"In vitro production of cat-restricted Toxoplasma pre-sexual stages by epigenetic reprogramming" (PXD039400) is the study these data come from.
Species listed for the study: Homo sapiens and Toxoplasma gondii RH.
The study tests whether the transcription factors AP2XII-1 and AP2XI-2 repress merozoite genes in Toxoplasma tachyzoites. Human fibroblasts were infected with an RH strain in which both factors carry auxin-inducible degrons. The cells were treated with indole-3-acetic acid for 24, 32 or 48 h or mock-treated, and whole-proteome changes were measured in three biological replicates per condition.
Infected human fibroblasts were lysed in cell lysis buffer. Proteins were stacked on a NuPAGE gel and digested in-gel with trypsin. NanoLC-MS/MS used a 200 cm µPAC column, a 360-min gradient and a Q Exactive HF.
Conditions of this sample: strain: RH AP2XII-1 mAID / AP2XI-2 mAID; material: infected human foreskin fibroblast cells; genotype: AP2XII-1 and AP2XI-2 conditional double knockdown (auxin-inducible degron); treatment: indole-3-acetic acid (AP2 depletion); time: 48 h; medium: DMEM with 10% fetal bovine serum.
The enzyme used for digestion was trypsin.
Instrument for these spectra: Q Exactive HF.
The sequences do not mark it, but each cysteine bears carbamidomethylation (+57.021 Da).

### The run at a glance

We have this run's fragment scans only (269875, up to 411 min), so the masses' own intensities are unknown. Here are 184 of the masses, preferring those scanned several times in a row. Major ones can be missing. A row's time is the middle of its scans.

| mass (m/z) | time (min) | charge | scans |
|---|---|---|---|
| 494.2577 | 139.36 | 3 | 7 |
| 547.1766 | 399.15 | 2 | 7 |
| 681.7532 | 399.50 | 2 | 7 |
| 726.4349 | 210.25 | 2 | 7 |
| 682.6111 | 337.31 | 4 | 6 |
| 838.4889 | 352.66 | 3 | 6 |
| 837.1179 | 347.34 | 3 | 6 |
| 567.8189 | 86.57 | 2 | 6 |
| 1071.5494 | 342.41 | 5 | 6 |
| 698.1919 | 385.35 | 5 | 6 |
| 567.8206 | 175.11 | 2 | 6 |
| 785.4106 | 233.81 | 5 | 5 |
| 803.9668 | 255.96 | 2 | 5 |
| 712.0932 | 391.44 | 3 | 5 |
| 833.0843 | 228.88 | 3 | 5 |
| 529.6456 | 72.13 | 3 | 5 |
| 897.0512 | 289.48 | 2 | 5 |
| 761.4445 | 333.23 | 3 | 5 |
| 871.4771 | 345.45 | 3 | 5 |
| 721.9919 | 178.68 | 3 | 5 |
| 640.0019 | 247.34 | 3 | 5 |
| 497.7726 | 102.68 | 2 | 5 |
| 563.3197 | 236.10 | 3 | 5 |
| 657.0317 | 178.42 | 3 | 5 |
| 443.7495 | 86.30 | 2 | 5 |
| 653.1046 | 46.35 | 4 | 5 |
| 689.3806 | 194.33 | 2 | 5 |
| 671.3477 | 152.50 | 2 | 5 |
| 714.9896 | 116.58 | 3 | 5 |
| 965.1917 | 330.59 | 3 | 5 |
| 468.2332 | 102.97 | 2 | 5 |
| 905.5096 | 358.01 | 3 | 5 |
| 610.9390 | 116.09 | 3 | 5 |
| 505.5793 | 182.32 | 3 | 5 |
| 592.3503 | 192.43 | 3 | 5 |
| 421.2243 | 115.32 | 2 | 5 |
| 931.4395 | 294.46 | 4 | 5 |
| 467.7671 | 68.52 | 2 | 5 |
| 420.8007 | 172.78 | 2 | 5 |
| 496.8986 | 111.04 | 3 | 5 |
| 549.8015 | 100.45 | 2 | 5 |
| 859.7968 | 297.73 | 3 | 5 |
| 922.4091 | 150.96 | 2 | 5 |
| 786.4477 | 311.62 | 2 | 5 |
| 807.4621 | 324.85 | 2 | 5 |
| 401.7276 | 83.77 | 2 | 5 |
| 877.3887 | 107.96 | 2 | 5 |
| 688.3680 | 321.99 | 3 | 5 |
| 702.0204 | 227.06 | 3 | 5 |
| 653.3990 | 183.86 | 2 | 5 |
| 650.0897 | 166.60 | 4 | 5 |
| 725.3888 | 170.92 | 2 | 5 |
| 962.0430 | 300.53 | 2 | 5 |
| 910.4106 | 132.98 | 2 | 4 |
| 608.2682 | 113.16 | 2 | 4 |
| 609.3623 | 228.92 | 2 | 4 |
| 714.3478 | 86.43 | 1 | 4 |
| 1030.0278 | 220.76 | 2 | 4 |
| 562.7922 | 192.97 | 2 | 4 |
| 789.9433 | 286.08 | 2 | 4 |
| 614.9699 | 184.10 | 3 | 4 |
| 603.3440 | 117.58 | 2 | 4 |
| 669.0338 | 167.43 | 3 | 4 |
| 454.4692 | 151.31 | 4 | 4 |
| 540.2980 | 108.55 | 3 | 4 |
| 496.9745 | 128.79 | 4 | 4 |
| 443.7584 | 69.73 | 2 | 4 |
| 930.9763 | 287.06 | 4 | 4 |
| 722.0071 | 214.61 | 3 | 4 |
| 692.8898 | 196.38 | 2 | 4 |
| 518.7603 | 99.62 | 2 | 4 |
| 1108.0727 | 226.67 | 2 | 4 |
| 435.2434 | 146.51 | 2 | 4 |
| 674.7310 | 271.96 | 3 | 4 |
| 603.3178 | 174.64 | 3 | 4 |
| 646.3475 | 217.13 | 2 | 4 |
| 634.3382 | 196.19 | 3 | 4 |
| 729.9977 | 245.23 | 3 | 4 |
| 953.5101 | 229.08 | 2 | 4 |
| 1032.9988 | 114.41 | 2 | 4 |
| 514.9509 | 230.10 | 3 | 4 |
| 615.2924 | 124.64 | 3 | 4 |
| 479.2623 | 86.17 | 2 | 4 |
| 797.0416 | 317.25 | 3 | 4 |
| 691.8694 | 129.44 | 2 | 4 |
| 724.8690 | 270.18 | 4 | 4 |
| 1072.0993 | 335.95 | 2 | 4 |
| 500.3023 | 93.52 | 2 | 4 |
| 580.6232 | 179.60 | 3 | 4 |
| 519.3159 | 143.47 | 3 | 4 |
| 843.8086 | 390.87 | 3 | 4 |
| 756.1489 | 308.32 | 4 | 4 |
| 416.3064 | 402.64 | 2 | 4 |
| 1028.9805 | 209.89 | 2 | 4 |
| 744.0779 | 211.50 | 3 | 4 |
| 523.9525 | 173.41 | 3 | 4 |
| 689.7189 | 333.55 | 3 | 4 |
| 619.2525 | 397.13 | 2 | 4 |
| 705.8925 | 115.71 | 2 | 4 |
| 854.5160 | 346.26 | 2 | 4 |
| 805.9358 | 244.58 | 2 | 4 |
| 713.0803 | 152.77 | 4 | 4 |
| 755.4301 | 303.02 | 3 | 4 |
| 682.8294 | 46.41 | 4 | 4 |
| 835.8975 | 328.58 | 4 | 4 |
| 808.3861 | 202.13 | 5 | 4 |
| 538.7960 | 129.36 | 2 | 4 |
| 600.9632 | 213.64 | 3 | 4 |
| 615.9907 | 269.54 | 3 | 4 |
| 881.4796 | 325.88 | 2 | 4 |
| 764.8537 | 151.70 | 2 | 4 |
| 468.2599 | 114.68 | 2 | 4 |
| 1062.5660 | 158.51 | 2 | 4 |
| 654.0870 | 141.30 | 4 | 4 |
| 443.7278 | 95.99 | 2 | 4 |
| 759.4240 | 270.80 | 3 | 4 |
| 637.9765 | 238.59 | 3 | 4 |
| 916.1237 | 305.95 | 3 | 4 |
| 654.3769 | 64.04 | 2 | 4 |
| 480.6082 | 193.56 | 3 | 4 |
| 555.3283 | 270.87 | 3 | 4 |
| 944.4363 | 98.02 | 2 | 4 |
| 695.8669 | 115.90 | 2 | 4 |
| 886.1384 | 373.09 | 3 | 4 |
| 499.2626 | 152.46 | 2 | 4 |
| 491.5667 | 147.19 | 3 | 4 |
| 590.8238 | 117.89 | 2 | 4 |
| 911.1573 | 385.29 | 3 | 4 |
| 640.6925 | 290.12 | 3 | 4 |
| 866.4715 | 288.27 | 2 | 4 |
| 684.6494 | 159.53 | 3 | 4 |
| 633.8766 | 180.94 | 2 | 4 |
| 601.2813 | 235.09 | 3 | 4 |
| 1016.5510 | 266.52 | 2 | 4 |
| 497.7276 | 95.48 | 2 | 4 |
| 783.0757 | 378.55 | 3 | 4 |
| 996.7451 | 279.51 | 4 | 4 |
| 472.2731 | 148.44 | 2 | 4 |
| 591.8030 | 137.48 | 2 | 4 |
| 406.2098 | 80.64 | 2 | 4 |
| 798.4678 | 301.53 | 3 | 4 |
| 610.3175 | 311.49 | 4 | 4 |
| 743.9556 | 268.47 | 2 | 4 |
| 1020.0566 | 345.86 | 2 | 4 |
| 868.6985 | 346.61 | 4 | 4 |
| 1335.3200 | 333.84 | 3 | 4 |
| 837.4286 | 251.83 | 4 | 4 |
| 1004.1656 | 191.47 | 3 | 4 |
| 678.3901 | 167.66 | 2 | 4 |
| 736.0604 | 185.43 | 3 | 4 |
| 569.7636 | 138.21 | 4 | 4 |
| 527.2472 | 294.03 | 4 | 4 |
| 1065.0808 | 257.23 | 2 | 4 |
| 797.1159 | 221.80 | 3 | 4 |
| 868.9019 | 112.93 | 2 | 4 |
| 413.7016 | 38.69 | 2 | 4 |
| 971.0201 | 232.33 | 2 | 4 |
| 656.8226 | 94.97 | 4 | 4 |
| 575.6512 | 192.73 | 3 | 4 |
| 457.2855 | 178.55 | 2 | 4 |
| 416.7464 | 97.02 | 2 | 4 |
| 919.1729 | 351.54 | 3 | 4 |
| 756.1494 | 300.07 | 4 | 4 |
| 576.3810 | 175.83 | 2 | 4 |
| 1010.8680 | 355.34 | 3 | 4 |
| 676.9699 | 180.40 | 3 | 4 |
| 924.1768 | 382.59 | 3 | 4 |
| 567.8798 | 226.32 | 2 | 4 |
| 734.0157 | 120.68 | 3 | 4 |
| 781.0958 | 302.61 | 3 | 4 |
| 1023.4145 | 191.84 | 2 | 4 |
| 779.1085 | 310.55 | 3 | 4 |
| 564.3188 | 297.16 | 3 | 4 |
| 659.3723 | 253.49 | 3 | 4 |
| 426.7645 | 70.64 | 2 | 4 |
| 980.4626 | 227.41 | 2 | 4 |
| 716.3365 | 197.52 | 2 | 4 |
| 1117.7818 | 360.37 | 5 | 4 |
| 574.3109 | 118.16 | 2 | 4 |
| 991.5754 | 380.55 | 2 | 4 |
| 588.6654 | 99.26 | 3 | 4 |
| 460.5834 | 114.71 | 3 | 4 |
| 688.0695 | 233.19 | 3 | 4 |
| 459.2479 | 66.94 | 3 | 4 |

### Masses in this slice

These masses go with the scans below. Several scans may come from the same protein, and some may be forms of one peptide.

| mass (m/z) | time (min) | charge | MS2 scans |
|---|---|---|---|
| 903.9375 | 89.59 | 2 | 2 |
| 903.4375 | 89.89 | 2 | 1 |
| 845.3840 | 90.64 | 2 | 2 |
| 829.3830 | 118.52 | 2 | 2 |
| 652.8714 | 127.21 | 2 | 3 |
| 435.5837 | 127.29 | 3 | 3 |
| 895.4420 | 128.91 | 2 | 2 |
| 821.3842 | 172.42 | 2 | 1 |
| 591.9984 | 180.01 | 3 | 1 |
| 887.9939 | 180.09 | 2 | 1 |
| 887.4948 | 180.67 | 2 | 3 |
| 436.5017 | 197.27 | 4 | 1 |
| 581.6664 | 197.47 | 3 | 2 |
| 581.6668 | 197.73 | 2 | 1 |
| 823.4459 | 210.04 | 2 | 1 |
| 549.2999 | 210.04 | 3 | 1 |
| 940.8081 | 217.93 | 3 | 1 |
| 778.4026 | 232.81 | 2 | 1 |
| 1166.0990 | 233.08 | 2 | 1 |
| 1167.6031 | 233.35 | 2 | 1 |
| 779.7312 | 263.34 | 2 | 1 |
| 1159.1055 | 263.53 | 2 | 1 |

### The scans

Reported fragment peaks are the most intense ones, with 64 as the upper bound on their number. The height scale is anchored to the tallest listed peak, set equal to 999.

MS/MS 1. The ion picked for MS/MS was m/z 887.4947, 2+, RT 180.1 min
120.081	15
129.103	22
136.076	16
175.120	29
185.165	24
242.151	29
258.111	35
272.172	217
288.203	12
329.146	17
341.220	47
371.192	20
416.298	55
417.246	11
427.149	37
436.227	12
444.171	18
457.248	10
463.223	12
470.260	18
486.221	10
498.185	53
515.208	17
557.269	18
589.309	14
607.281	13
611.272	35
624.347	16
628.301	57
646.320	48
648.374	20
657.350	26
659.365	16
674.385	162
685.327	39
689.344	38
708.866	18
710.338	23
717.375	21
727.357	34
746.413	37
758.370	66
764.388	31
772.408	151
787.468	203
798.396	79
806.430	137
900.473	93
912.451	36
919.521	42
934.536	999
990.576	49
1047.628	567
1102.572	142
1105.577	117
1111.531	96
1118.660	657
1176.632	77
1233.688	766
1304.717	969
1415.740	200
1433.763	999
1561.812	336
Ranked matches:
  VLQEADAIFIEEIRK: 0.99
Protein: GMP synthase [glutamine-hydrolyzing] (BN1205_025130, A0A0F7UX22, Toxoplasma gondii)
Peaks accounted for:
imm. F 120.081
y1-H2O 129.103
a2 185.165
LQ internal 242.151
QE internal 258.111
QEA internal 329.146
b3 341.220
LQE internal 371.192
y3 416.298
QEAD internal 444.171
b4 470.260
y5-NH3 657.350
y5 674.385
y12-NH3^2 708.866
b7-NH3 710.338
y12^2 717.375
b7 727.357
y13-H2O^2 772.408
y6 787.468
y7 934.536
y8 1047.628
y9 1118.660
y10 1233.688
y11 1304.717
y12-H2O 1415.740
y12 1433.763
y13 1561.812

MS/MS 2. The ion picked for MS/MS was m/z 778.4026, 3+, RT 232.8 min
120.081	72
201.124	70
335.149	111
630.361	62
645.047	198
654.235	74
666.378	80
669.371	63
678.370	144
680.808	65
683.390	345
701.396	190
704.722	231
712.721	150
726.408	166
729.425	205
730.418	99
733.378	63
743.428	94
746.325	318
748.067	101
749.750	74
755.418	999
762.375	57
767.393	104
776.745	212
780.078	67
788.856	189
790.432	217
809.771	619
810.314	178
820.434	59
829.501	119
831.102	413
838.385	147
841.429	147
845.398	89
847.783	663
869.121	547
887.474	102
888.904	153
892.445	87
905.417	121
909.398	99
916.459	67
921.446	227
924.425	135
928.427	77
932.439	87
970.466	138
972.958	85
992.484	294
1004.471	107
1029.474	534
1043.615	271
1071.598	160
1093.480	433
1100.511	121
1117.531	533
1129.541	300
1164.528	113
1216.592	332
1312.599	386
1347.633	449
Ranked matches:
  IAQAFVVLLPDAPSVGVM(+15.99)GDCR picked at isotope +2: 0.75
Protein: GMP synthase [glutamine-hydrolyzing] (BN1205_025130, A0A0F7UX22, Toxoplasma gondii), if the peptide is right
Peaks accounted for:
imm. F 120.081
y2 335.149
b6 630.361
y5 654.235
b7 729.425
y7-CH4SO 746.325
y7 810.314
y8-CH4SO 845.398
y17-NH3^2 892.445
y8 909.398
y10-CH4SO 1029.474
y10 1093.480
y11-CH4SO 1100.511
y11 1164.528
y13-CH4SO 1312.599

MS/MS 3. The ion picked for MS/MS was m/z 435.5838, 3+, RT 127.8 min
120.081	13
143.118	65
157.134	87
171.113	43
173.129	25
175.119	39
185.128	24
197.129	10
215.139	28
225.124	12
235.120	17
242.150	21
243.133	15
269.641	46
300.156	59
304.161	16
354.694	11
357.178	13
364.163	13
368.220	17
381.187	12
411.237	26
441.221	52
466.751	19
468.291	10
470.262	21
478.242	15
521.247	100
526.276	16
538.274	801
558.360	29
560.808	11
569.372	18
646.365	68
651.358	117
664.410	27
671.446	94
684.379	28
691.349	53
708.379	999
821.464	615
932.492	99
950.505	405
Ranked matches:
  ALGLELGLPHER: 0.99
Protein: GMP synthase [glutamine-hydrolyzing] (BN1205_025130, A0A0F7UX22, Toxoplasma gondii)
Peaks accounted for:
LG-CO internal 143.118
a2 157.134
LG internal 171.113
y1 175.119
b2 185.128
LE-CO internal 215.139
LE-H2O internal 225.124
PH internal 235.120
b3 242.150
LE internal 243.133
y4^2 269.641
GLE internal 300.156
y2 304.161
y6^2 354.694
PHE internal 364.163
y7^2 411.237
y3 441.221
y8-H2O^2 466.751
y4-NH3 521.247
y4 538.274
y10^2 560.808
y5 651.358
y6-NH3 691.349
y6 708.379
y7 821.464
y8-H2O 932.492
y8 950.505

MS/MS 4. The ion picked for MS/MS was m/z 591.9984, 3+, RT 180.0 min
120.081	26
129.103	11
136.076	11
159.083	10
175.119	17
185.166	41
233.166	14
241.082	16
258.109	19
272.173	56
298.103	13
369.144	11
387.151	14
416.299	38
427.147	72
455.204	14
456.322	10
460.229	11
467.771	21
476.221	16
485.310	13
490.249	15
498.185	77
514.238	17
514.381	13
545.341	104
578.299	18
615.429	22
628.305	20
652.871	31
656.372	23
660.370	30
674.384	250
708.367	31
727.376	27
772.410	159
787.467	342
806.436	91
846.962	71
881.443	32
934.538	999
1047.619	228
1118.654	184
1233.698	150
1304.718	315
The same neutral mass as scan 1, in a different charge state and at about the same time. Recurring here: that scan's y3, y5, y6, y7, y8, y9, y10 and y11.
Ranked matches:
  VLQEADAIFIEEIRK: 0.99
Protein: GMP synthase [glutamine-hydrolyzing] (BN1205_025130, A0A0F7UX22, Toxoplasma gondii)
Peaks accounted for:
imm. F 120.081
y1-H2O 129.103
a2 185.166
QE internal 258.109
EADA internal 387.151
y3 416.299
y7^2 467.771
y4 545.341
y11^2 652.871
y5-H2O 656.372
y5 674.384
y13-H2O^2 772.410
y6 787.467
y7 934.538
y8 1047.619
y9 1118.654
y10 1233.698
y11 1304.718

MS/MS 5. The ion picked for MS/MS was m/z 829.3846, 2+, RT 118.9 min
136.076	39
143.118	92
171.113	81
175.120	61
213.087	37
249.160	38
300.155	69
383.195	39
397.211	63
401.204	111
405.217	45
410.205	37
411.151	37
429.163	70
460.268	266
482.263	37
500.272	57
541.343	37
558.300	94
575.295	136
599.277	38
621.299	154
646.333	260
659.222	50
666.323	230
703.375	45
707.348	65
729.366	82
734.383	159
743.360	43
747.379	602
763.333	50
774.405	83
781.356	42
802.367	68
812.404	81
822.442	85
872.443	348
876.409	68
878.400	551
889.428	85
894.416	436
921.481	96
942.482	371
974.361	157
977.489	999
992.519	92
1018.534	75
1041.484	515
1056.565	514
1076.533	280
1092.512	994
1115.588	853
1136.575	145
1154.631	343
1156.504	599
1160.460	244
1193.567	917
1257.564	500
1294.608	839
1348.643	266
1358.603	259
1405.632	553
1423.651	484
Ranked matches:
  AVETTDFM(+15.99)TADWVR: 0.99
Protein: GMP synthase [glutamine-hydrolyzing] (BN1205_025130, A0A0F7UX22, Toxoplasma gondii)
Peaks accounted for:
a2 143.118
b2 171.113
y1 175.120
b3 300.155
b4-H2O 383.195
b4 401.204
y3 460.268
y4 575.295
y5 646.333
y6-H2O 729.366
y6 747.379
y7-H2O 876.409
y7 894.416
y8-CH4SO 977.489
y8 1041.484
y9-CH4SO 1092.512
y9 1156.504
y10-CH4SO 1193.567
y10 1257.564
y11-CH4SO 1294.608
y11 1358.603
y12-CH4SO 1423.651
Another precursor seems to contribute: YLQLVEAAGHNEGNLPDAYQER/3 at m/z 829.74, with b3 405.217, y5 666.323, y7 878.400, y12 1405.632

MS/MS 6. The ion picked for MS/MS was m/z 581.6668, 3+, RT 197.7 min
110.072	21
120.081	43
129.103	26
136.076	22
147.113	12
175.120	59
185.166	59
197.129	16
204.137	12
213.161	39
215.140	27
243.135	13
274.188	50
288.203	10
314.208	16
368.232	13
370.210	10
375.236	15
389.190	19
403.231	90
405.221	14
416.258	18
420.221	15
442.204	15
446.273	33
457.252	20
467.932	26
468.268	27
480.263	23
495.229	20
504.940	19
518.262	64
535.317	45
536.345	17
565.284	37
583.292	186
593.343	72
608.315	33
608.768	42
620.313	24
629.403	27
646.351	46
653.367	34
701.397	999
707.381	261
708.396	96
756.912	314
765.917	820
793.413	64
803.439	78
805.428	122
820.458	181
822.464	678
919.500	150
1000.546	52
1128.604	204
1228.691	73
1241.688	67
Ranked matches:
  VLEPLRELFKDEVR: 0.99
Protein: GMP synthase [glutamine-hydrolyzing] (BN1205_025130, A0A0F7UX22, Toxoplasma gondii)
Peaks accounted for:
imm. F 120.081
y1 175.120
a2 185.166
b2 213.161
LE-CO internal 215.140
LE internal 243.135
y2 274.188
a3 314.208
y3 403.231
y11^3 467.932
y11^3 isotope 468.268
y4 518.262
y5 646.351
y11^2 701.397
y12-H2O^2 756.912
y12^2 765.917
y6 793.413
b7-NH3 820.458
y13^2 822.464

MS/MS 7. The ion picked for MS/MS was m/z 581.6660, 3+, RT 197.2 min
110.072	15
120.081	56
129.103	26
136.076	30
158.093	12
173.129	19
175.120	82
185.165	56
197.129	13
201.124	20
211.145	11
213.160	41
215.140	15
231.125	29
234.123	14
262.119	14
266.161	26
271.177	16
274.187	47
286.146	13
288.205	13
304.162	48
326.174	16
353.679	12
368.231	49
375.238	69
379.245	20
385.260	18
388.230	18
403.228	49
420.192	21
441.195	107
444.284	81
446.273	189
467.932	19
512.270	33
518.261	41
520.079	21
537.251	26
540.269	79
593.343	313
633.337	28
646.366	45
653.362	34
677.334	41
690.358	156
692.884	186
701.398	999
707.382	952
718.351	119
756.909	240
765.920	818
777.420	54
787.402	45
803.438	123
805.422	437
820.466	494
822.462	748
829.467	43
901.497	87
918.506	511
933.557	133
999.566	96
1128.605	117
Same precursor as scan 6. Shared peaks include scan 6's y1, y2, y3, y4, y11^2, y11^3, y12^2 and y13^2.
Ranked matches:
  VLEPLRELFKDEVR: 0.99
Protein: GMP synthase [glutamine-hydrolyzing] (BN1205_025130, A0A0F7UX22, Toxoplasma gondii)
Peaks accounted for:
imm. F 120.081
y1-NH3 158.093
y1 175.120
a2 185.165
PL internal 211.145
b2 213.160
y2 274.187
y3 403.228
y11^3 467.932
y4 518.261
y11-NH3^2 692.884
y11^2 701.398
y12-H2O^2 756.909
y12^2 765.920
b7-NH3 820.466
y13^2 822.462

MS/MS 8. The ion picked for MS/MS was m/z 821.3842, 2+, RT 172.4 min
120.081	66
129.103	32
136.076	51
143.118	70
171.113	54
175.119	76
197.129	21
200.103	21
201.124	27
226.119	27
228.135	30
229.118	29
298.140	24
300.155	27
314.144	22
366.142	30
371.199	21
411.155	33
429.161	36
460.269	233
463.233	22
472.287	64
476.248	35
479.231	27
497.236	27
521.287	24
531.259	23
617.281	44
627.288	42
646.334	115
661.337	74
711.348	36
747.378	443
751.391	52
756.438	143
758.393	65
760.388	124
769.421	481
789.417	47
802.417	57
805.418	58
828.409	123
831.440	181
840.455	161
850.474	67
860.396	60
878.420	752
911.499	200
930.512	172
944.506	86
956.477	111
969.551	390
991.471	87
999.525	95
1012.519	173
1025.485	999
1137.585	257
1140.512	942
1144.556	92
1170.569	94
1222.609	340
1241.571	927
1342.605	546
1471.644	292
Relative to scan 5, the neutral mass is about 16.00 Da lighter. Recurring here: that scan's b2, b3, y1, y3, y5 and y6. Shifted by that mass: scan 5's y7 to 878.420, y8 to 1025.485, y9 to 1140.512, y10 to 1241.571, y11 to 1342.605.
Ranked matches:
  AVETTDFMTADWVR: 0.99
Protein: GMP synthase [glutamine-hydrolyzing] (BN1205_025130, A0A0F7UX22, Toxoplasma gondii)
Peaks accounted for:
imm. F 120.081
a2 143.118
b2 171.113
y1 175.119
VE-CO internal 201.124
VE internal 229.118
b3 300.155
y3 460.269
b6 617.281
y5 646.334
y6 747.378
y7-H2O 860.396
y7 878.420
y8 1025.485
y9 1140.512
y10 1241.571
y11 1342.605
y12 1471.644

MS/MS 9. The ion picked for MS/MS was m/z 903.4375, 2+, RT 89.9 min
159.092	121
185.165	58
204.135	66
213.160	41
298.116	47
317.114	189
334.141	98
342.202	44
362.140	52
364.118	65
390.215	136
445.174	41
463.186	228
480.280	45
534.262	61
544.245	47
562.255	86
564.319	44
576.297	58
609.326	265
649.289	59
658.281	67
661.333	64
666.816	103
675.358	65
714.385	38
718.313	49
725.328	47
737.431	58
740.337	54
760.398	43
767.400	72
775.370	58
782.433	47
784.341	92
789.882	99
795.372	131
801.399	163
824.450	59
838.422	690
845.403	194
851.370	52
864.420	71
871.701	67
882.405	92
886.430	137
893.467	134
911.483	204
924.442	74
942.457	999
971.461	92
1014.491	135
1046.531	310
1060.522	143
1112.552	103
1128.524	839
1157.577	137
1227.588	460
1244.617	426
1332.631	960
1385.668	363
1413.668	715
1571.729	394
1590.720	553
Ranked matches:
  VTM(+15.99)DVSSKPPATIEWE: 0.90
Protein: GMP synthase [glutamine-hydrolyzing] (BN1205_025130, A0A0F7UX22, Toxoplasma gondii)
Peaks accounted for:
imm. W 159.092
y2 334.141
M(+15.99)DV internal 362.140
TM(+15.99)D internal 364.118
b4-H2O 445.174
b4 463.186
PPATI internal 480.280
a5 534.262
b5-H2O 544.245
b5 562.255
PPATIE internal 609.326
b6 649.289
b7-H2O 718.313
y7 845.403
b8 864.420
y8-H2O 924.442
y8 942.457
y10 1157.577
y11-NH3 1227.588
y11 1244.617

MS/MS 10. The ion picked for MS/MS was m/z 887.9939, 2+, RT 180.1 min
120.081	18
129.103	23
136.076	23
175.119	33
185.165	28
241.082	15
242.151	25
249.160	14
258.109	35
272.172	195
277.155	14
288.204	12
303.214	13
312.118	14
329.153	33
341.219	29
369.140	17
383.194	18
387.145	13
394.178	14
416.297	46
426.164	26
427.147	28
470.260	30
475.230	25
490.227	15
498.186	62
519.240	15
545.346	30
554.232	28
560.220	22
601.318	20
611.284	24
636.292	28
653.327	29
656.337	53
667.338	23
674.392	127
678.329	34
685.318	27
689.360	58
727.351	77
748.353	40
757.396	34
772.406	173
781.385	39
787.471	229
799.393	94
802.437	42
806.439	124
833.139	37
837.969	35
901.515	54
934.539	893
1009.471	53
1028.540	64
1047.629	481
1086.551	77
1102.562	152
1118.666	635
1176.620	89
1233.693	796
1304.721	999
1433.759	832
Ranked matches:
  VLQEADAIFIEEIRK picked at isotope +1: 0.99
Protein: GMP synthase [glutamine-hydrolyzing] (BN1205_025130, A0A0F7UX22, Toxoplasma gondii)
Peaks accounted for:
imm. F 120.081
y1-H2O 129.103
a2 185.165
LQ internal 242.151
QE internal 258.109
y2 303.214
b3 341.219
y3 416.297
b4 470.260
y4 545.346
b6 656.337
y5 674.392
b7 727.351
y13-H2O^2 772.406
y6 787.471
y14^2 837.969
y7 934.539
y8 1047.629
y9 1118.666
y10 1233.693
y11 1304.721
y12 1433.759

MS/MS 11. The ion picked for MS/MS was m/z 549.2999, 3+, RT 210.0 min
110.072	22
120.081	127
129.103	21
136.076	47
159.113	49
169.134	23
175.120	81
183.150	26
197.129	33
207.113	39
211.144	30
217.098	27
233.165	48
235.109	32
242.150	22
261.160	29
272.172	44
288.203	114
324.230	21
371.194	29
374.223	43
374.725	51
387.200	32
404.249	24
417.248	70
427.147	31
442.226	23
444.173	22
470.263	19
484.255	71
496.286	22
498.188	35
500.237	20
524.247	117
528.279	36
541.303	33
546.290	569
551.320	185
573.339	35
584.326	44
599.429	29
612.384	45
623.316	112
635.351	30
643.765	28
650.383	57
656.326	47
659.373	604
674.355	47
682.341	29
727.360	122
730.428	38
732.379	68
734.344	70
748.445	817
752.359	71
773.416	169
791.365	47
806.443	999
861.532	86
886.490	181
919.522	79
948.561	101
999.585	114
Compared with scan 4, this peptide measures about 128.10 Da lighter. Moved by the same mass: that scan's y3 to 288.203 (y2 here), y4 to 417.248 (y3 here), y5 to 546.290 (y4 here), y6 to 659.373 (y5 here), y7 to 806.443 (y6 here).
Ranked matches:
  VLQEADAIFIEEIR: 0.99
Protein: GMP synthase [glutamine-hydrolyzing] (BN1205_025130, A0A0F7UX22, Toxoplasma gondii)
Peaks accounted for:
imm. F 120.081
y1 175.120
IF-CO internal 233.165
LQ internal 242.150
IF internal 261.160
y2 288.203
LQE internal 371.194
y3 417.248
QEAD internal 444.173
b4 470.263
y4-H2O 528.279
b5 541.303
y4 546.290
b6 656.326
y5 659.373
b7 727.360
y6 806.443
y7 919.522

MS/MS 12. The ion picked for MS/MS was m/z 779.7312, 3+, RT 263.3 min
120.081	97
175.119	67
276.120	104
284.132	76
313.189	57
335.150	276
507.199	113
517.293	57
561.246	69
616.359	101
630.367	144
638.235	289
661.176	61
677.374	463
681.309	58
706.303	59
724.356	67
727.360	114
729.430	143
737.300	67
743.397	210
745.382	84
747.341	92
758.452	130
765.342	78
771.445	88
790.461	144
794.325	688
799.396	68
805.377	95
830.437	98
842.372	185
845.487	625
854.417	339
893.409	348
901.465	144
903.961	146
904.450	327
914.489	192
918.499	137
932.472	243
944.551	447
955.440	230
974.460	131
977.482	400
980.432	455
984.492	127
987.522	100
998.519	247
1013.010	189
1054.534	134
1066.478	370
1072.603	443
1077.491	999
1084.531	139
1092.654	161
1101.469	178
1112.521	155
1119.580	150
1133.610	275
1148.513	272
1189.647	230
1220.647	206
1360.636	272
Ranked matches:
  IAQAFVVLLPDAPSVGVMGDCR with a sodium ion in place of a proton (+21.982 Da); the site is not settled: 0.90
Protein: GMP synthase [glutamine-hydrolyzing] (BN1205_025130, A0A0F7UX22, Toxoplasma gondii)
Peaks accounted for:
imm. F 120.081
y1 175.119
b3 313.189
y2 335.150
y4 507.199
b6 630.367
y5 638.235
b7 729.430
y6 737.300
y7 794.325
y16^2 854.417
y8 893.409
y17^2 903.961
y18^2 977.482
y9 980.432
y19^2 1013.010
y10 1077.491
y11 1148.513
b11 1189.647

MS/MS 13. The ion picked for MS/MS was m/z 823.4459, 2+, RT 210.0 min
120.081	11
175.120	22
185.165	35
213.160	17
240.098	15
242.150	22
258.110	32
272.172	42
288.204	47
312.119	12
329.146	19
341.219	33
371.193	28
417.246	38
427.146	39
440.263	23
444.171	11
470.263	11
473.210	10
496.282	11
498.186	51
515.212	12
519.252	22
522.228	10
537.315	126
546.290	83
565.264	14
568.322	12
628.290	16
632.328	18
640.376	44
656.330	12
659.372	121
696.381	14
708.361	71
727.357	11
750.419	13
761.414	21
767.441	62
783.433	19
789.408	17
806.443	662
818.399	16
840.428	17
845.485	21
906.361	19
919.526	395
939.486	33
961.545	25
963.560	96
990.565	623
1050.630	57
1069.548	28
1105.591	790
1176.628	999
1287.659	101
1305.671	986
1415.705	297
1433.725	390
Same neutral mass as scan 11, in a different charge state and at about the same time. Recurring here: scan 11's b7, y1, y2, y3, y4, y5, y6 and y7.
Ranked matches:
  VLQEADAIFIEEIR: 0.99
Protein: GMP synthase [glutamine-hydrolyzing] (BN1205_025130, A0A0F7UX22, Toxoplasma gondii)
Peaks accounted for:
imm. F 120.081
y1 175.120
a2 185.165
b2 213.160
QE-H2O internal 240.098
LQ internal 242.150
QE internal 258.110
y2 288.204
QEA internal 329.146
b3 341.219
LQE internal 371.193
y3 417.246
QEAD internal 444.171
b4 470.263
y4 546.290
b6 656.330
y5 659.372
y12-H2O^2 708.361
b7 727.357
y6 806.443
y7 919.526
y8 990.565
y9 1105.591
y10 1176.628
y11-H2O 1287.659
y11 1305.671
y12 1433.725
Another precursor seems to contribute: KPAAGLSAAPVPTAPAAGAPLM(+15.99)DFGNDFVPPAPR/4 at m/z 822.68, with y2 272.172, y4 440.263, y5 537.315, b9 767.441, b11 963.560, y10 1069.548

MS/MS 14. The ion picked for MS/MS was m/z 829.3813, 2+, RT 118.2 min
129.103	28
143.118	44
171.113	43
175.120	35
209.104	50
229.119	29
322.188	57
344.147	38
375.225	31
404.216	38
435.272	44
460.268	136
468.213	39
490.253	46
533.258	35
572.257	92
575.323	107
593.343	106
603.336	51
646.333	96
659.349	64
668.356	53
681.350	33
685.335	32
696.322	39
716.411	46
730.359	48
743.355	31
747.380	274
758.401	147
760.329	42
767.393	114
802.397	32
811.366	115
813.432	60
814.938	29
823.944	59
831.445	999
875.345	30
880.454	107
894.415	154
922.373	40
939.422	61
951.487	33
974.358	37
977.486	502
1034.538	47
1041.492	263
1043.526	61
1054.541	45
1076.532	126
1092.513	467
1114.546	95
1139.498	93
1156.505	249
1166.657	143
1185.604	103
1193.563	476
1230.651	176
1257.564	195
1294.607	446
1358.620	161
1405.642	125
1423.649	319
Same precursor as scan 5. The peaks in common include scan 5's y3, y5, y6, y7, y8, y9, y10 and y11.
Ranked matches:
  AVETTDFM(+15.99)TADWVR: 0.99
Protein: GMP synthase [glutamine-hydrolyzing] (BN1205_025130, A0A0F7UX22, Toxoplasma gondii)
Peaks accounted for:
a2 143.118
b2 171.113
y1 175.120
y3 460.268
y5 646.333
y6-NH3 730.359
y6 747.380
y7 894.415
y8-CH4SO 977.486
y8 1041.492
y9-CH4SO 1092.513
y9-NH3 1139.498
y9 1156.505
y10-CH4SO 1193.563
y10 1257.564
y11-CH4SO 1294.607
y11 1358.620
y12-CH4SO 1423.649
Another precursor seems to contribute: HAIISAPAKDETTPTLVVGVNAEQDYESSM(+15.99)K/4 at m/z 830.16, with b2 209.104, b3 322.188, b4 435.272, y4 468.213, b6 593.343, y7 875.345

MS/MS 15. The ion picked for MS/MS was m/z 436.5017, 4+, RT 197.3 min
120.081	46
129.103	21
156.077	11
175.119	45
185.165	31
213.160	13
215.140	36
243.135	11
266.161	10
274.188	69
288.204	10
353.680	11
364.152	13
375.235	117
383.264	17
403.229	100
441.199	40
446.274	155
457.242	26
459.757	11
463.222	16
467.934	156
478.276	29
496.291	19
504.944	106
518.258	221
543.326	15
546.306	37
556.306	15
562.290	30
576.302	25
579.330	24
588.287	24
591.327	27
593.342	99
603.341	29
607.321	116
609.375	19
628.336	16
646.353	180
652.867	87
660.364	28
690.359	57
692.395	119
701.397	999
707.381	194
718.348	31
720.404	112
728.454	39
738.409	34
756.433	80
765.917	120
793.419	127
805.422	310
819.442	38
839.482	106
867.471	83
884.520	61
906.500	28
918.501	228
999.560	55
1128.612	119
The same neutral mass as scan 6, in a different charge state and at about the same time. The peaks in common include that scan's y2, y3, y4, y5, y6, y11^2, y11^3 and y12^2.
Ranked matches:
  VLEPLRELFKDEVR: 0.99
Protein: GMP synthase [glutamine-hydrolyzing] (BN1205_025130, A0A0F7UX22, Toxoplasma gondii)
Peaks accounted for:
imm. F 120.081
y1 175.119
a2 185.165
b2 213.160
LE-CO internal 215.140
LE internal 243.135
y2 274.188
y3 403.229
y11^3 467.934
EPLR internal 496.291
y4 518.258
RELF internal 546.306
PLREL internal 609.375
y5-H2O 628.336
y5 646.353
y10^2 652.867
y11-H2O^2 692.395
y11^2 701.397
y12^2 765.917
y6 793.419
y7 906.500
Another precursor seems to contribute: KHPEVDVLINFASLR/4 at m/z 435.25, with b2 266.161, y2 288.204, y3 375.235, y4 446.274, b5 591.327, y5 593.342, y6 707.381, b7 805.422, b8 918.501

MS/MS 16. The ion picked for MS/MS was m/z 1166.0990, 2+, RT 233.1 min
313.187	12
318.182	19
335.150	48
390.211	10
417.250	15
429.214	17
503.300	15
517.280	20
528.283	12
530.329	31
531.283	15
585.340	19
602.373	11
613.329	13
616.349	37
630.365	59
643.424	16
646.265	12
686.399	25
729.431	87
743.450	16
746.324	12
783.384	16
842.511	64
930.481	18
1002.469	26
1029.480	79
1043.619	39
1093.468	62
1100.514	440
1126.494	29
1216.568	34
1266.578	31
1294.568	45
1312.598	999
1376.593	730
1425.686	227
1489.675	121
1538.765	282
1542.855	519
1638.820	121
Against scan 12, this peptide measures about 5.99 Da lighter. Recurring here: scan 12's b3, b6, b7 and y2.
Ranked matches:
  IAQAFVVLLPDAPSVGVM(+15.99)GDCR: 0.90
Protein: GMP synthase [glutamine-hydrolyzing] (BN1205_025130, A0A0F7UX22, Toxoplasma gondii)
Peaks accounted for:
b3 313.187
AFV internal 318.182
y2 335.150
AFVV internal 417.250
b6-NH3 613.329
b6 630.365
b7 729.431
y7-CH4SO 746.324
b8 842.511
y10-CH4SO 1029.480
y10 1093.468
y11-CH4SO 1100.514
y13-CH4SO 1312.598
y13 1376.593
y14-CH4SO 1425.686
y14 1489.675
y15-CH4SO 1538.765

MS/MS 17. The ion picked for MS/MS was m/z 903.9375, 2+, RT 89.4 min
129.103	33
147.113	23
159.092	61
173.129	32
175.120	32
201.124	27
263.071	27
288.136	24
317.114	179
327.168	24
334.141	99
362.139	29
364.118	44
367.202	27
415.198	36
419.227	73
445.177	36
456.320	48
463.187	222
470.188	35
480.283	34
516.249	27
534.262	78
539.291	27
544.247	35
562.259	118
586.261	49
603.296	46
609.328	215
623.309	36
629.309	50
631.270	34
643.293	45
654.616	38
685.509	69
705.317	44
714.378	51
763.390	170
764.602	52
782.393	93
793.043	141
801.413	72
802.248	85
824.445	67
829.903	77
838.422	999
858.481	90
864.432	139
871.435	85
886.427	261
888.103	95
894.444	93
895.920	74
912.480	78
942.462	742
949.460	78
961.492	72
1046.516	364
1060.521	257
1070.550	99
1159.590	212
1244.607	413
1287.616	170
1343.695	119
Ranked matches:
  VTM(+15.99)DVSSKPPATIEWE picked at isotope +1: 0.99
Protein: GMP synthase [glutamine-hydrolyzing] (BN1205_025130, A0A0F7UX22, Toxoplasma gondii)
Peaks accounted for:
imm. W 159.092
a2 173.129
b2 201.124
y2 334.141
M(+15.99)DV internal 362.139
TM(+15.99)D internal 364.118
PPAT internal 367.202
b4-H2O 445.177
b4 463.187
PPATI internal 480.283
a5 534.262
b5-H2O 544.247
b5 562.259
PPATIE internal 609.328
b6-H2O 631.270
b15^2 829.903
precursor-CH4SO^2 871.435
precursor-H2O^2 894.444
y8 942.462
y9 1070.550
y11 1244.607
b13 1343.695

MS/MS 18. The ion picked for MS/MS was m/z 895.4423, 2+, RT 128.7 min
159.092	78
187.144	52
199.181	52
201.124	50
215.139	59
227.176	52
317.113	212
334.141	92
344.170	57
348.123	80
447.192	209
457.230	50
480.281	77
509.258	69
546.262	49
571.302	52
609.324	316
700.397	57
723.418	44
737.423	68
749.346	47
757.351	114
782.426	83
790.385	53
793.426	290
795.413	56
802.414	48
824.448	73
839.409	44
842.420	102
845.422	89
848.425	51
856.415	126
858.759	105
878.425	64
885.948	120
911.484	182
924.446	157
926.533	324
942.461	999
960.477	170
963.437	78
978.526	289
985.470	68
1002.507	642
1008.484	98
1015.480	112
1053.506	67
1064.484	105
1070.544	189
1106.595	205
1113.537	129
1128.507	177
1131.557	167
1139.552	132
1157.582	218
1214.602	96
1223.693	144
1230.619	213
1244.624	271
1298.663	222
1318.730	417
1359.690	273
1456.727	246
Compared with scan 9, this peptide measures about 15.99 Da lighter. Recurring here: scan 9's y2, y8, y10 and y11. Shifted by that mass: scan 9's b4 to 447.192, b5 to 546.262, b8 to 848.425.
Ranked matches:
  VTMDVSSKPPATIEWE: 0.99
Protein: GMP synthase [glutamine-hydrolyzing] (BN1205_025130, A0A0F7UX22, Toxoplasma gondii)
Peaks accounted for:
imm. W 159.092
b2 201.124
y2 334.141
TMD internal 348.123
b4 447.192
PPATI internal 480.281
b5 546.262
PPATIE internal 609.324
b8 848.425
y8-H2O 924.446
y8 942.461
y9-NH3 1053.506
y9 1070.544
y10-H2O 1139.552
y10 1157.582
b12 1214.602
y11 1244.624
b14 1456.727

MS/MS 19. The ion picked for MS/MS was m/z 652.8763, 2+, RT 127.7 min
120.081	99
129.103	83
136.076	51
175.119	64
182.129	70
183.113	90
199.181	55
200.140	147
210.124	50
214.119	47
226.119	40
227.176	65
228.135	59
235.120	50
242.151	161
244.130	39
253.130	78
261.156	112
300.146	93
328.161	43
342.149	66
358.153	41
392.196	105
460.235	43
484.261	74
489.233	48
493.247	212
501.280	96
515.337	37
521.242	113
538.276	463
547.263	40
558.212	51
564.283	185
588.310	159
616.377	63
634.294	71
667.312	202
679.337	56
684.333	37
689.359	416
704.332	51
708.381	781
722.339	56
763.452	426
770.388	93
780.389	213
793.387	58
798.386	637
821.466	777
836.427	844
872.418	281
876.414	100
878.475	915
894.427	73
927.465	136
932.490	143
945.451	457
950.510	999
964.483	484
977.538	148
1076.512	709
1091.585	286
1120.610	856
The same neutral mass as scan 3, at another charge and at about the same time. Shared peaks include that scan's b3, y1, y4, y6, y7 and y8.
Ranked matches:
  ALGLELGLPHER: 0.90
Protein: GMP synthase [glutamine-hydrolyzing] (BN1205_025130, A0A0F7UX22, Toxoplasma gondii)
Peaks accounted for:
y1 175.119
b3 242.151
y4 538.276
y6 708.381
y7 821.466
y8-H2O 932.490
y8 950.510
y10 1120.610

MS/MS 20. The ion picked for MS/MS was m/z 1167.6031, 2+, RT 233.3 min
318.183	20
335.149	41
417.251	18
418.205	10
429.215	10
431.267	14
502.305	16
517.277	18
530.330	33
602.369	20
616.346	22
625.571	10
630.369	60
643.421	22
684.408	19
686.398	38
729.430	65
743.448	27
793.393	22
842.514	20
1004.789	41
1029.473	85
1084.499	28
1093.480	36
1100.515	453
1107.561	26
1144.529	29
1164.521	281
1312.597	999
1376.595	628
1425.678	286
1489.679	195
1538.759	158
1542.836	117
Ranked matches:
  IAQAFVVLLPDAPSVGVM(+15.99)GDCR picked at isotope +3: 0.90
Protein: GMP synthase [glutamine-hydrolyzing] (BN1205_025130, A0A0F7UX22, Toxoplasma gondii)
Peaks accounted for:
AFV internal 318.183
y2 335.149
AFVV internal 417.251
a6 602.369
b6 630.369
b7 729.430
b8 842.514
y10-CH4SO 1029.473
y10 1093.480
y11-CH4SO 1100.515
y11 1164.521
y13-CH4SO 1312.597
y13 1376.595
y14-CH4SO 1425.678
y14 1489.679
y15-CH4SO 1538.759

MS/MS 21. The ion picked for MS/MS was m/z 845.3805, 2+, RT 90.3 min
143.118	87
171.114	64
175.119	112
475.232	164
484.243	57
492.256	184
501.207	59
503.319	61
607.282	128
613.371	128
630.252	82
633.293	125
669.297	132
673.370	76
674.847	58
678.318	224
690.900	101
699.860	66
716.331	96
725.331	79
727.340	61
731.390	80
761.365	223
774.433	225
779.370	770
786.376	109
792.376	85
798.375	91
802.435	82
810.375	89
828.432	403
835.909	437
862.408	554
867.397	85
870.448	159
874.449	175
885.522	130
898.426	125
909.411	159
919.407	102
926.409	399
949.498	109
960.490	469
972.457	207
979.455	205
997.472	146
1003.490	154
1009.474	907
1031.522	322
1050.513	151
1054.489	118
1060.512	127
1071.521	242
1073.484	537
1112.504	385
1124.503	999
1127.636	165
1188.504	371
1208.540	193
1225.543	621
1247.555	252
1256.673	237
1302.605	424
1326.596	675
Against scan 5, the neutral mass is about 31.99 Da heavier. Shared peaks include that scan's b2 and y1. Moved by the same mass: that scan's y3 to 492.256, y4 to 607.282, y5 to 678.318, y6 to 779.370, y7 to 926.409.
Ranked matches:
  AVETTDFM(+15.99)TADW(+31.99)VR: 0.90
Protein: GMP synthase [glutamine-hydrolyzing] (BN1205_025130, A0A0F7UX22, Toxoplasma gondii)
Peaks accounted for:
a2 143.118
b2 171.114
y1 175.119
y3-NH3 475.232
b5-H2O 484.243
y3 492.256
y4 607.282
y5 678.318
y6-H2O 761.365
y6 779.370
y7-CH4SO 862.408
y7 926.409
y8-CH4SO 1009.474
y8 1073.484
y9-CH4SO 1124.503
y9 1188.504
y11-CH4SO 1326.596

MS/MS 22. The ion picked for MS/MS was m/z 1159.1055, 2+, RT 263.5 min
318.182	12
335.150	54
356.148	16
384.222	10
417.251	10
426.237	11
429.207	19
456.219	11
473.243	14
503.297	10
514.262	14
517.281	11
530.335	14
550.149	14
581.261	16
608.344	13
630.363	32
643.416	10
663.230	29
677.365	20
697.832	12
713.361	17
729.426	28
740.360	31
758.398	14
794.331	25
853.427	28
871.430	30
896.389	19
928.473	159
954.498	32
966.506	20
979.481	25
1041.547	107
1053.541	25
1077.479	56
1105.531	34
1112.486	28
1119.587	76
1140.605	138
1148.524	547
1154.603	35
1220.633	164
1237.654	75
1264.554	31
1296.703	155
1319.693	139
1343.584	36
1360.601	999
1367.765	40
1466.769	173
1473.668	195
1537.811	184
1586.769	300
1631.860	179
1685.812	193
Ranked matches:
  IAQAFVVLLPDAPSVGVMGDCR picked at isotope +2: 0.90
Protein: GMP synthase [glutamine-hydrolyzing] (BN1205_025130, A0A0F7UX22, Toxoplasma gondii)
Peaks accounted for:
AFV internal 318.182
y2 335.150
b4 384.222
AFVV internal 417.251
b5-NH3 514.262
b6 630.363
b7 729.426
y7 794.331
y18^2 966.506
y10 1077.479
y11 1148.524
y13-NH3 1343.584
y13 1360.601
y14 1473.668
y15 1586.769
y16 1685.812

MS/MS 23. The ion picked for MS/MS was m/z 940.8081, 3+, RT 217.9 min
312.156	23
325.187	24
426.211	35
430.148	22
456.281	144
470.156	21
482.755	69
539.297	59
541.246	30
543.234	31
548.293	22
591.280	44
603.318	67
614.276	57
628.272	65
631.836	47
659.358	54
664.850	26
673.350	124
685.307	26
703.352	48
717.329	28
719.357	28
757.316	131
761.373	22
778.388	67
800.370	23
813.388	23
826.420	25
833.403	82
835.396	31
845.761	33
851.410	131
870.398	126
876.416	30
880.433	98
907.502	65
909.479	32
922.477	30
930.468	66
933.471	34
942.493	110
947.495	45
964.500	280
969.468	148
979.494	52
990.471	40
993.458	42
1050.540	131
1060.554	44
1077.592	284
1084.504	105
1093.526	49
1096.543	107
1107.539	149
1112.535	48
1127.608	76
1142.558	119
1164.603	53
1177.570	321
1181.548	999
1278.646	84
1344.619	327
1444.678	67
Ranked matches:
  IHTHNTFLLQGTLYPDVIESCSFK: 0.99
Protein: GMP synthase [glutamine-hydrolyzing] (BN1205_025130, A0A0F7UX22, Toxoplasma gondii)
Peaks accounted for:
PDV internal 312.156
b7^2 426.211
b8^2 482.755
b9^2 539.297
y4 541.246
y10^2 591.280
b10^2 603.318
y5 628.272
b11^2 631.836
b12-H2O^2 673.350
y6 757.316
b7-H2O 833.403
b7 851.410
y7 870.398
b8 964.500
y8 969.468
y18-NH3^2 1050.540
b9-NH3 1060.554
b9 1077.592
y9 1084.504
y10 1181.548
y11 1344.619

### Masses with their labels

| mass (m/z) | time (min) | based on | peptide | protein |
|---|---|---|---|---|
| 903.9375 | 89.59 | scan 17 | VTM(+15.99)DVSSKPPATIEWE picked at isotope +1 | GMP synthase [glutamine-hydrolyzing] (A0A0F7UX22) |
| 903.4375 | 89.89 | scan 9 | VTM(+15.99)DVSSKPPATIEWE | GMP synthase [glutamine-hydrolyzing] (A0A0F7UX22) |
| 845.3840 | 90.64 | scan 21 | AVETTDFM(+15.99)TADW(+31.99)VR | GMP synthase [glutamine-hydrolyzing] (A0A0F7UX22) |
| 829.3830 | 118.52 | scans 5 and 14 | AVETTDFM(+15.99)TADWVR | GMP synthase [glutamine-hydrolyzing] (A0A0F7UX22) |
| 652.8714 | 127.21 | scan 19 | ALGLELGLPHER | GMP synthase [glutamine-hydrolyzing] (A0A0F7UX22) |
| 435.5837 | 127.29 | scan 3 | ALGLELGLPHER | GMP synthase [glutamine-hydrolyzing] (A0A0F7UX22) |
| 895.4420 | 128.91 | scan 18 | VTMDVSSKPPATIEWE | GMP synthase [glutamine-hydrolyzing] (A0A0F7UX22) |
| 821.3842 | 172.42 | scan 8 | AVETTDFMTADWVR | GMP synthase [glutamine-hydrolyzing] (A0A0F7UX22) |
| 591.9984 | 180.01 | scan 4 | VLQEADAIFIEEIRK | GMP synthase [glutamine-hydrolyzing] (A0A0F7UX22) |
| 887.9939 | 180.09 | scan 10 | VLQEADAIFIEEIRK picked at isotope +1 | GMP synthase [glutamine-hydrolyzing] (A0A0F7UX22) |
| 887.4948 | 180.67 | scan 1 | VLQEADAIFIEEIRK | GMP synthase [glutamine-hydrolyzing] (A0A0F7UX22) |
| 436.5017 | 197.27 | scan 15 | VLEPLRELFKDEVR | GMP synthase [glutamine-hydrolyzing] (A0A0F7UX22) |
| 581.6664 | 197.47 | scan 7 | VLEPLRELFKDEVR | GMP synthase [glutamine-hydrolyzing] (A0A0F7UX22) |
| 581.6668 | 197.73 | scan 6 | VLEPLRELFKDEVR | GMP synthase [glutamine-hydrolyzing] (A0A0F7UX22) |
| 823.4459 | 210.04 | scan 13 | VLQEADAIFIEEIR | GMP synthase [glutamine-hydrolyzing] (A0A0F7UX22) |
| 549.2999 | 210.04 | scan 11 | VLQEADAIFIEEIR | GMP synthase [glutamine-hydrolyzing] (A0A0F7UX22) |
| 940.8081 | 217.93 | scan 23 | IHTHNTFLLQGTLYPDVIESCSFK | GMP synthase [glutamine-hydrolyzing] (A0A0F7UX22) |
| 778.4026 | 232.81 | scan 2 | IAQAFVVLLPDAPSVGVM(+15.99)GDCR picked at isotope +2 (uncertain) | GMP synthase [glutamine-hydrolyzing] (A0A0F7UX22), if the peptide is right |
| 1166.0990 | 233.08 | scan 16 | IAQAFVVLLPDAPSVGVM(+15.99)GDCR | GMP synthase [glutamine-hydrolyzing] (A0A0F7UX22) |
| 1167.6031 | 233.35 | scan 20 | IAQAFVVLLPDAPSVGVM(+15.99)GDCR picked at isotope +3 | GMP synthase [glutamine-hydrolyzing] (A0A0F7UX22) |
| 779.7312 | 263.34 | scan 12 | IAQAFVVLLPDAPSVGVMGDCR plus a sodium ion in place of a proton (+21.982 Da), site not determined | GMP synthase [glutamine-hydrolyzing] (A0A0F7UX22) |
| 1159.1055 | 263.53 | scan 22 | IAQAFVVLLPDAPSVGVMGDCR picked at isotope +2 | GMP synthase [glutamine-hydrolyzing] (A0A0F7UX22) |

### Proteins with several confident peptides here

- Scans 1, 3, 4, 5, 6, 7, 8, 9, 10, 11, 12, 13, 14, 15, 16, 17, 18, 19, 20, 21, 22 and 23: 8 peptides of GMP synthase [glutamine-hydrolyzing] (BN1205_025130, A0A0F7UX22, Toxoplasma gondii). These scans cover residues 398-421, 444-469, 495-509, 516-537, 547-560 and 583-598 of its 598 residues. Scan 2 may belong here too.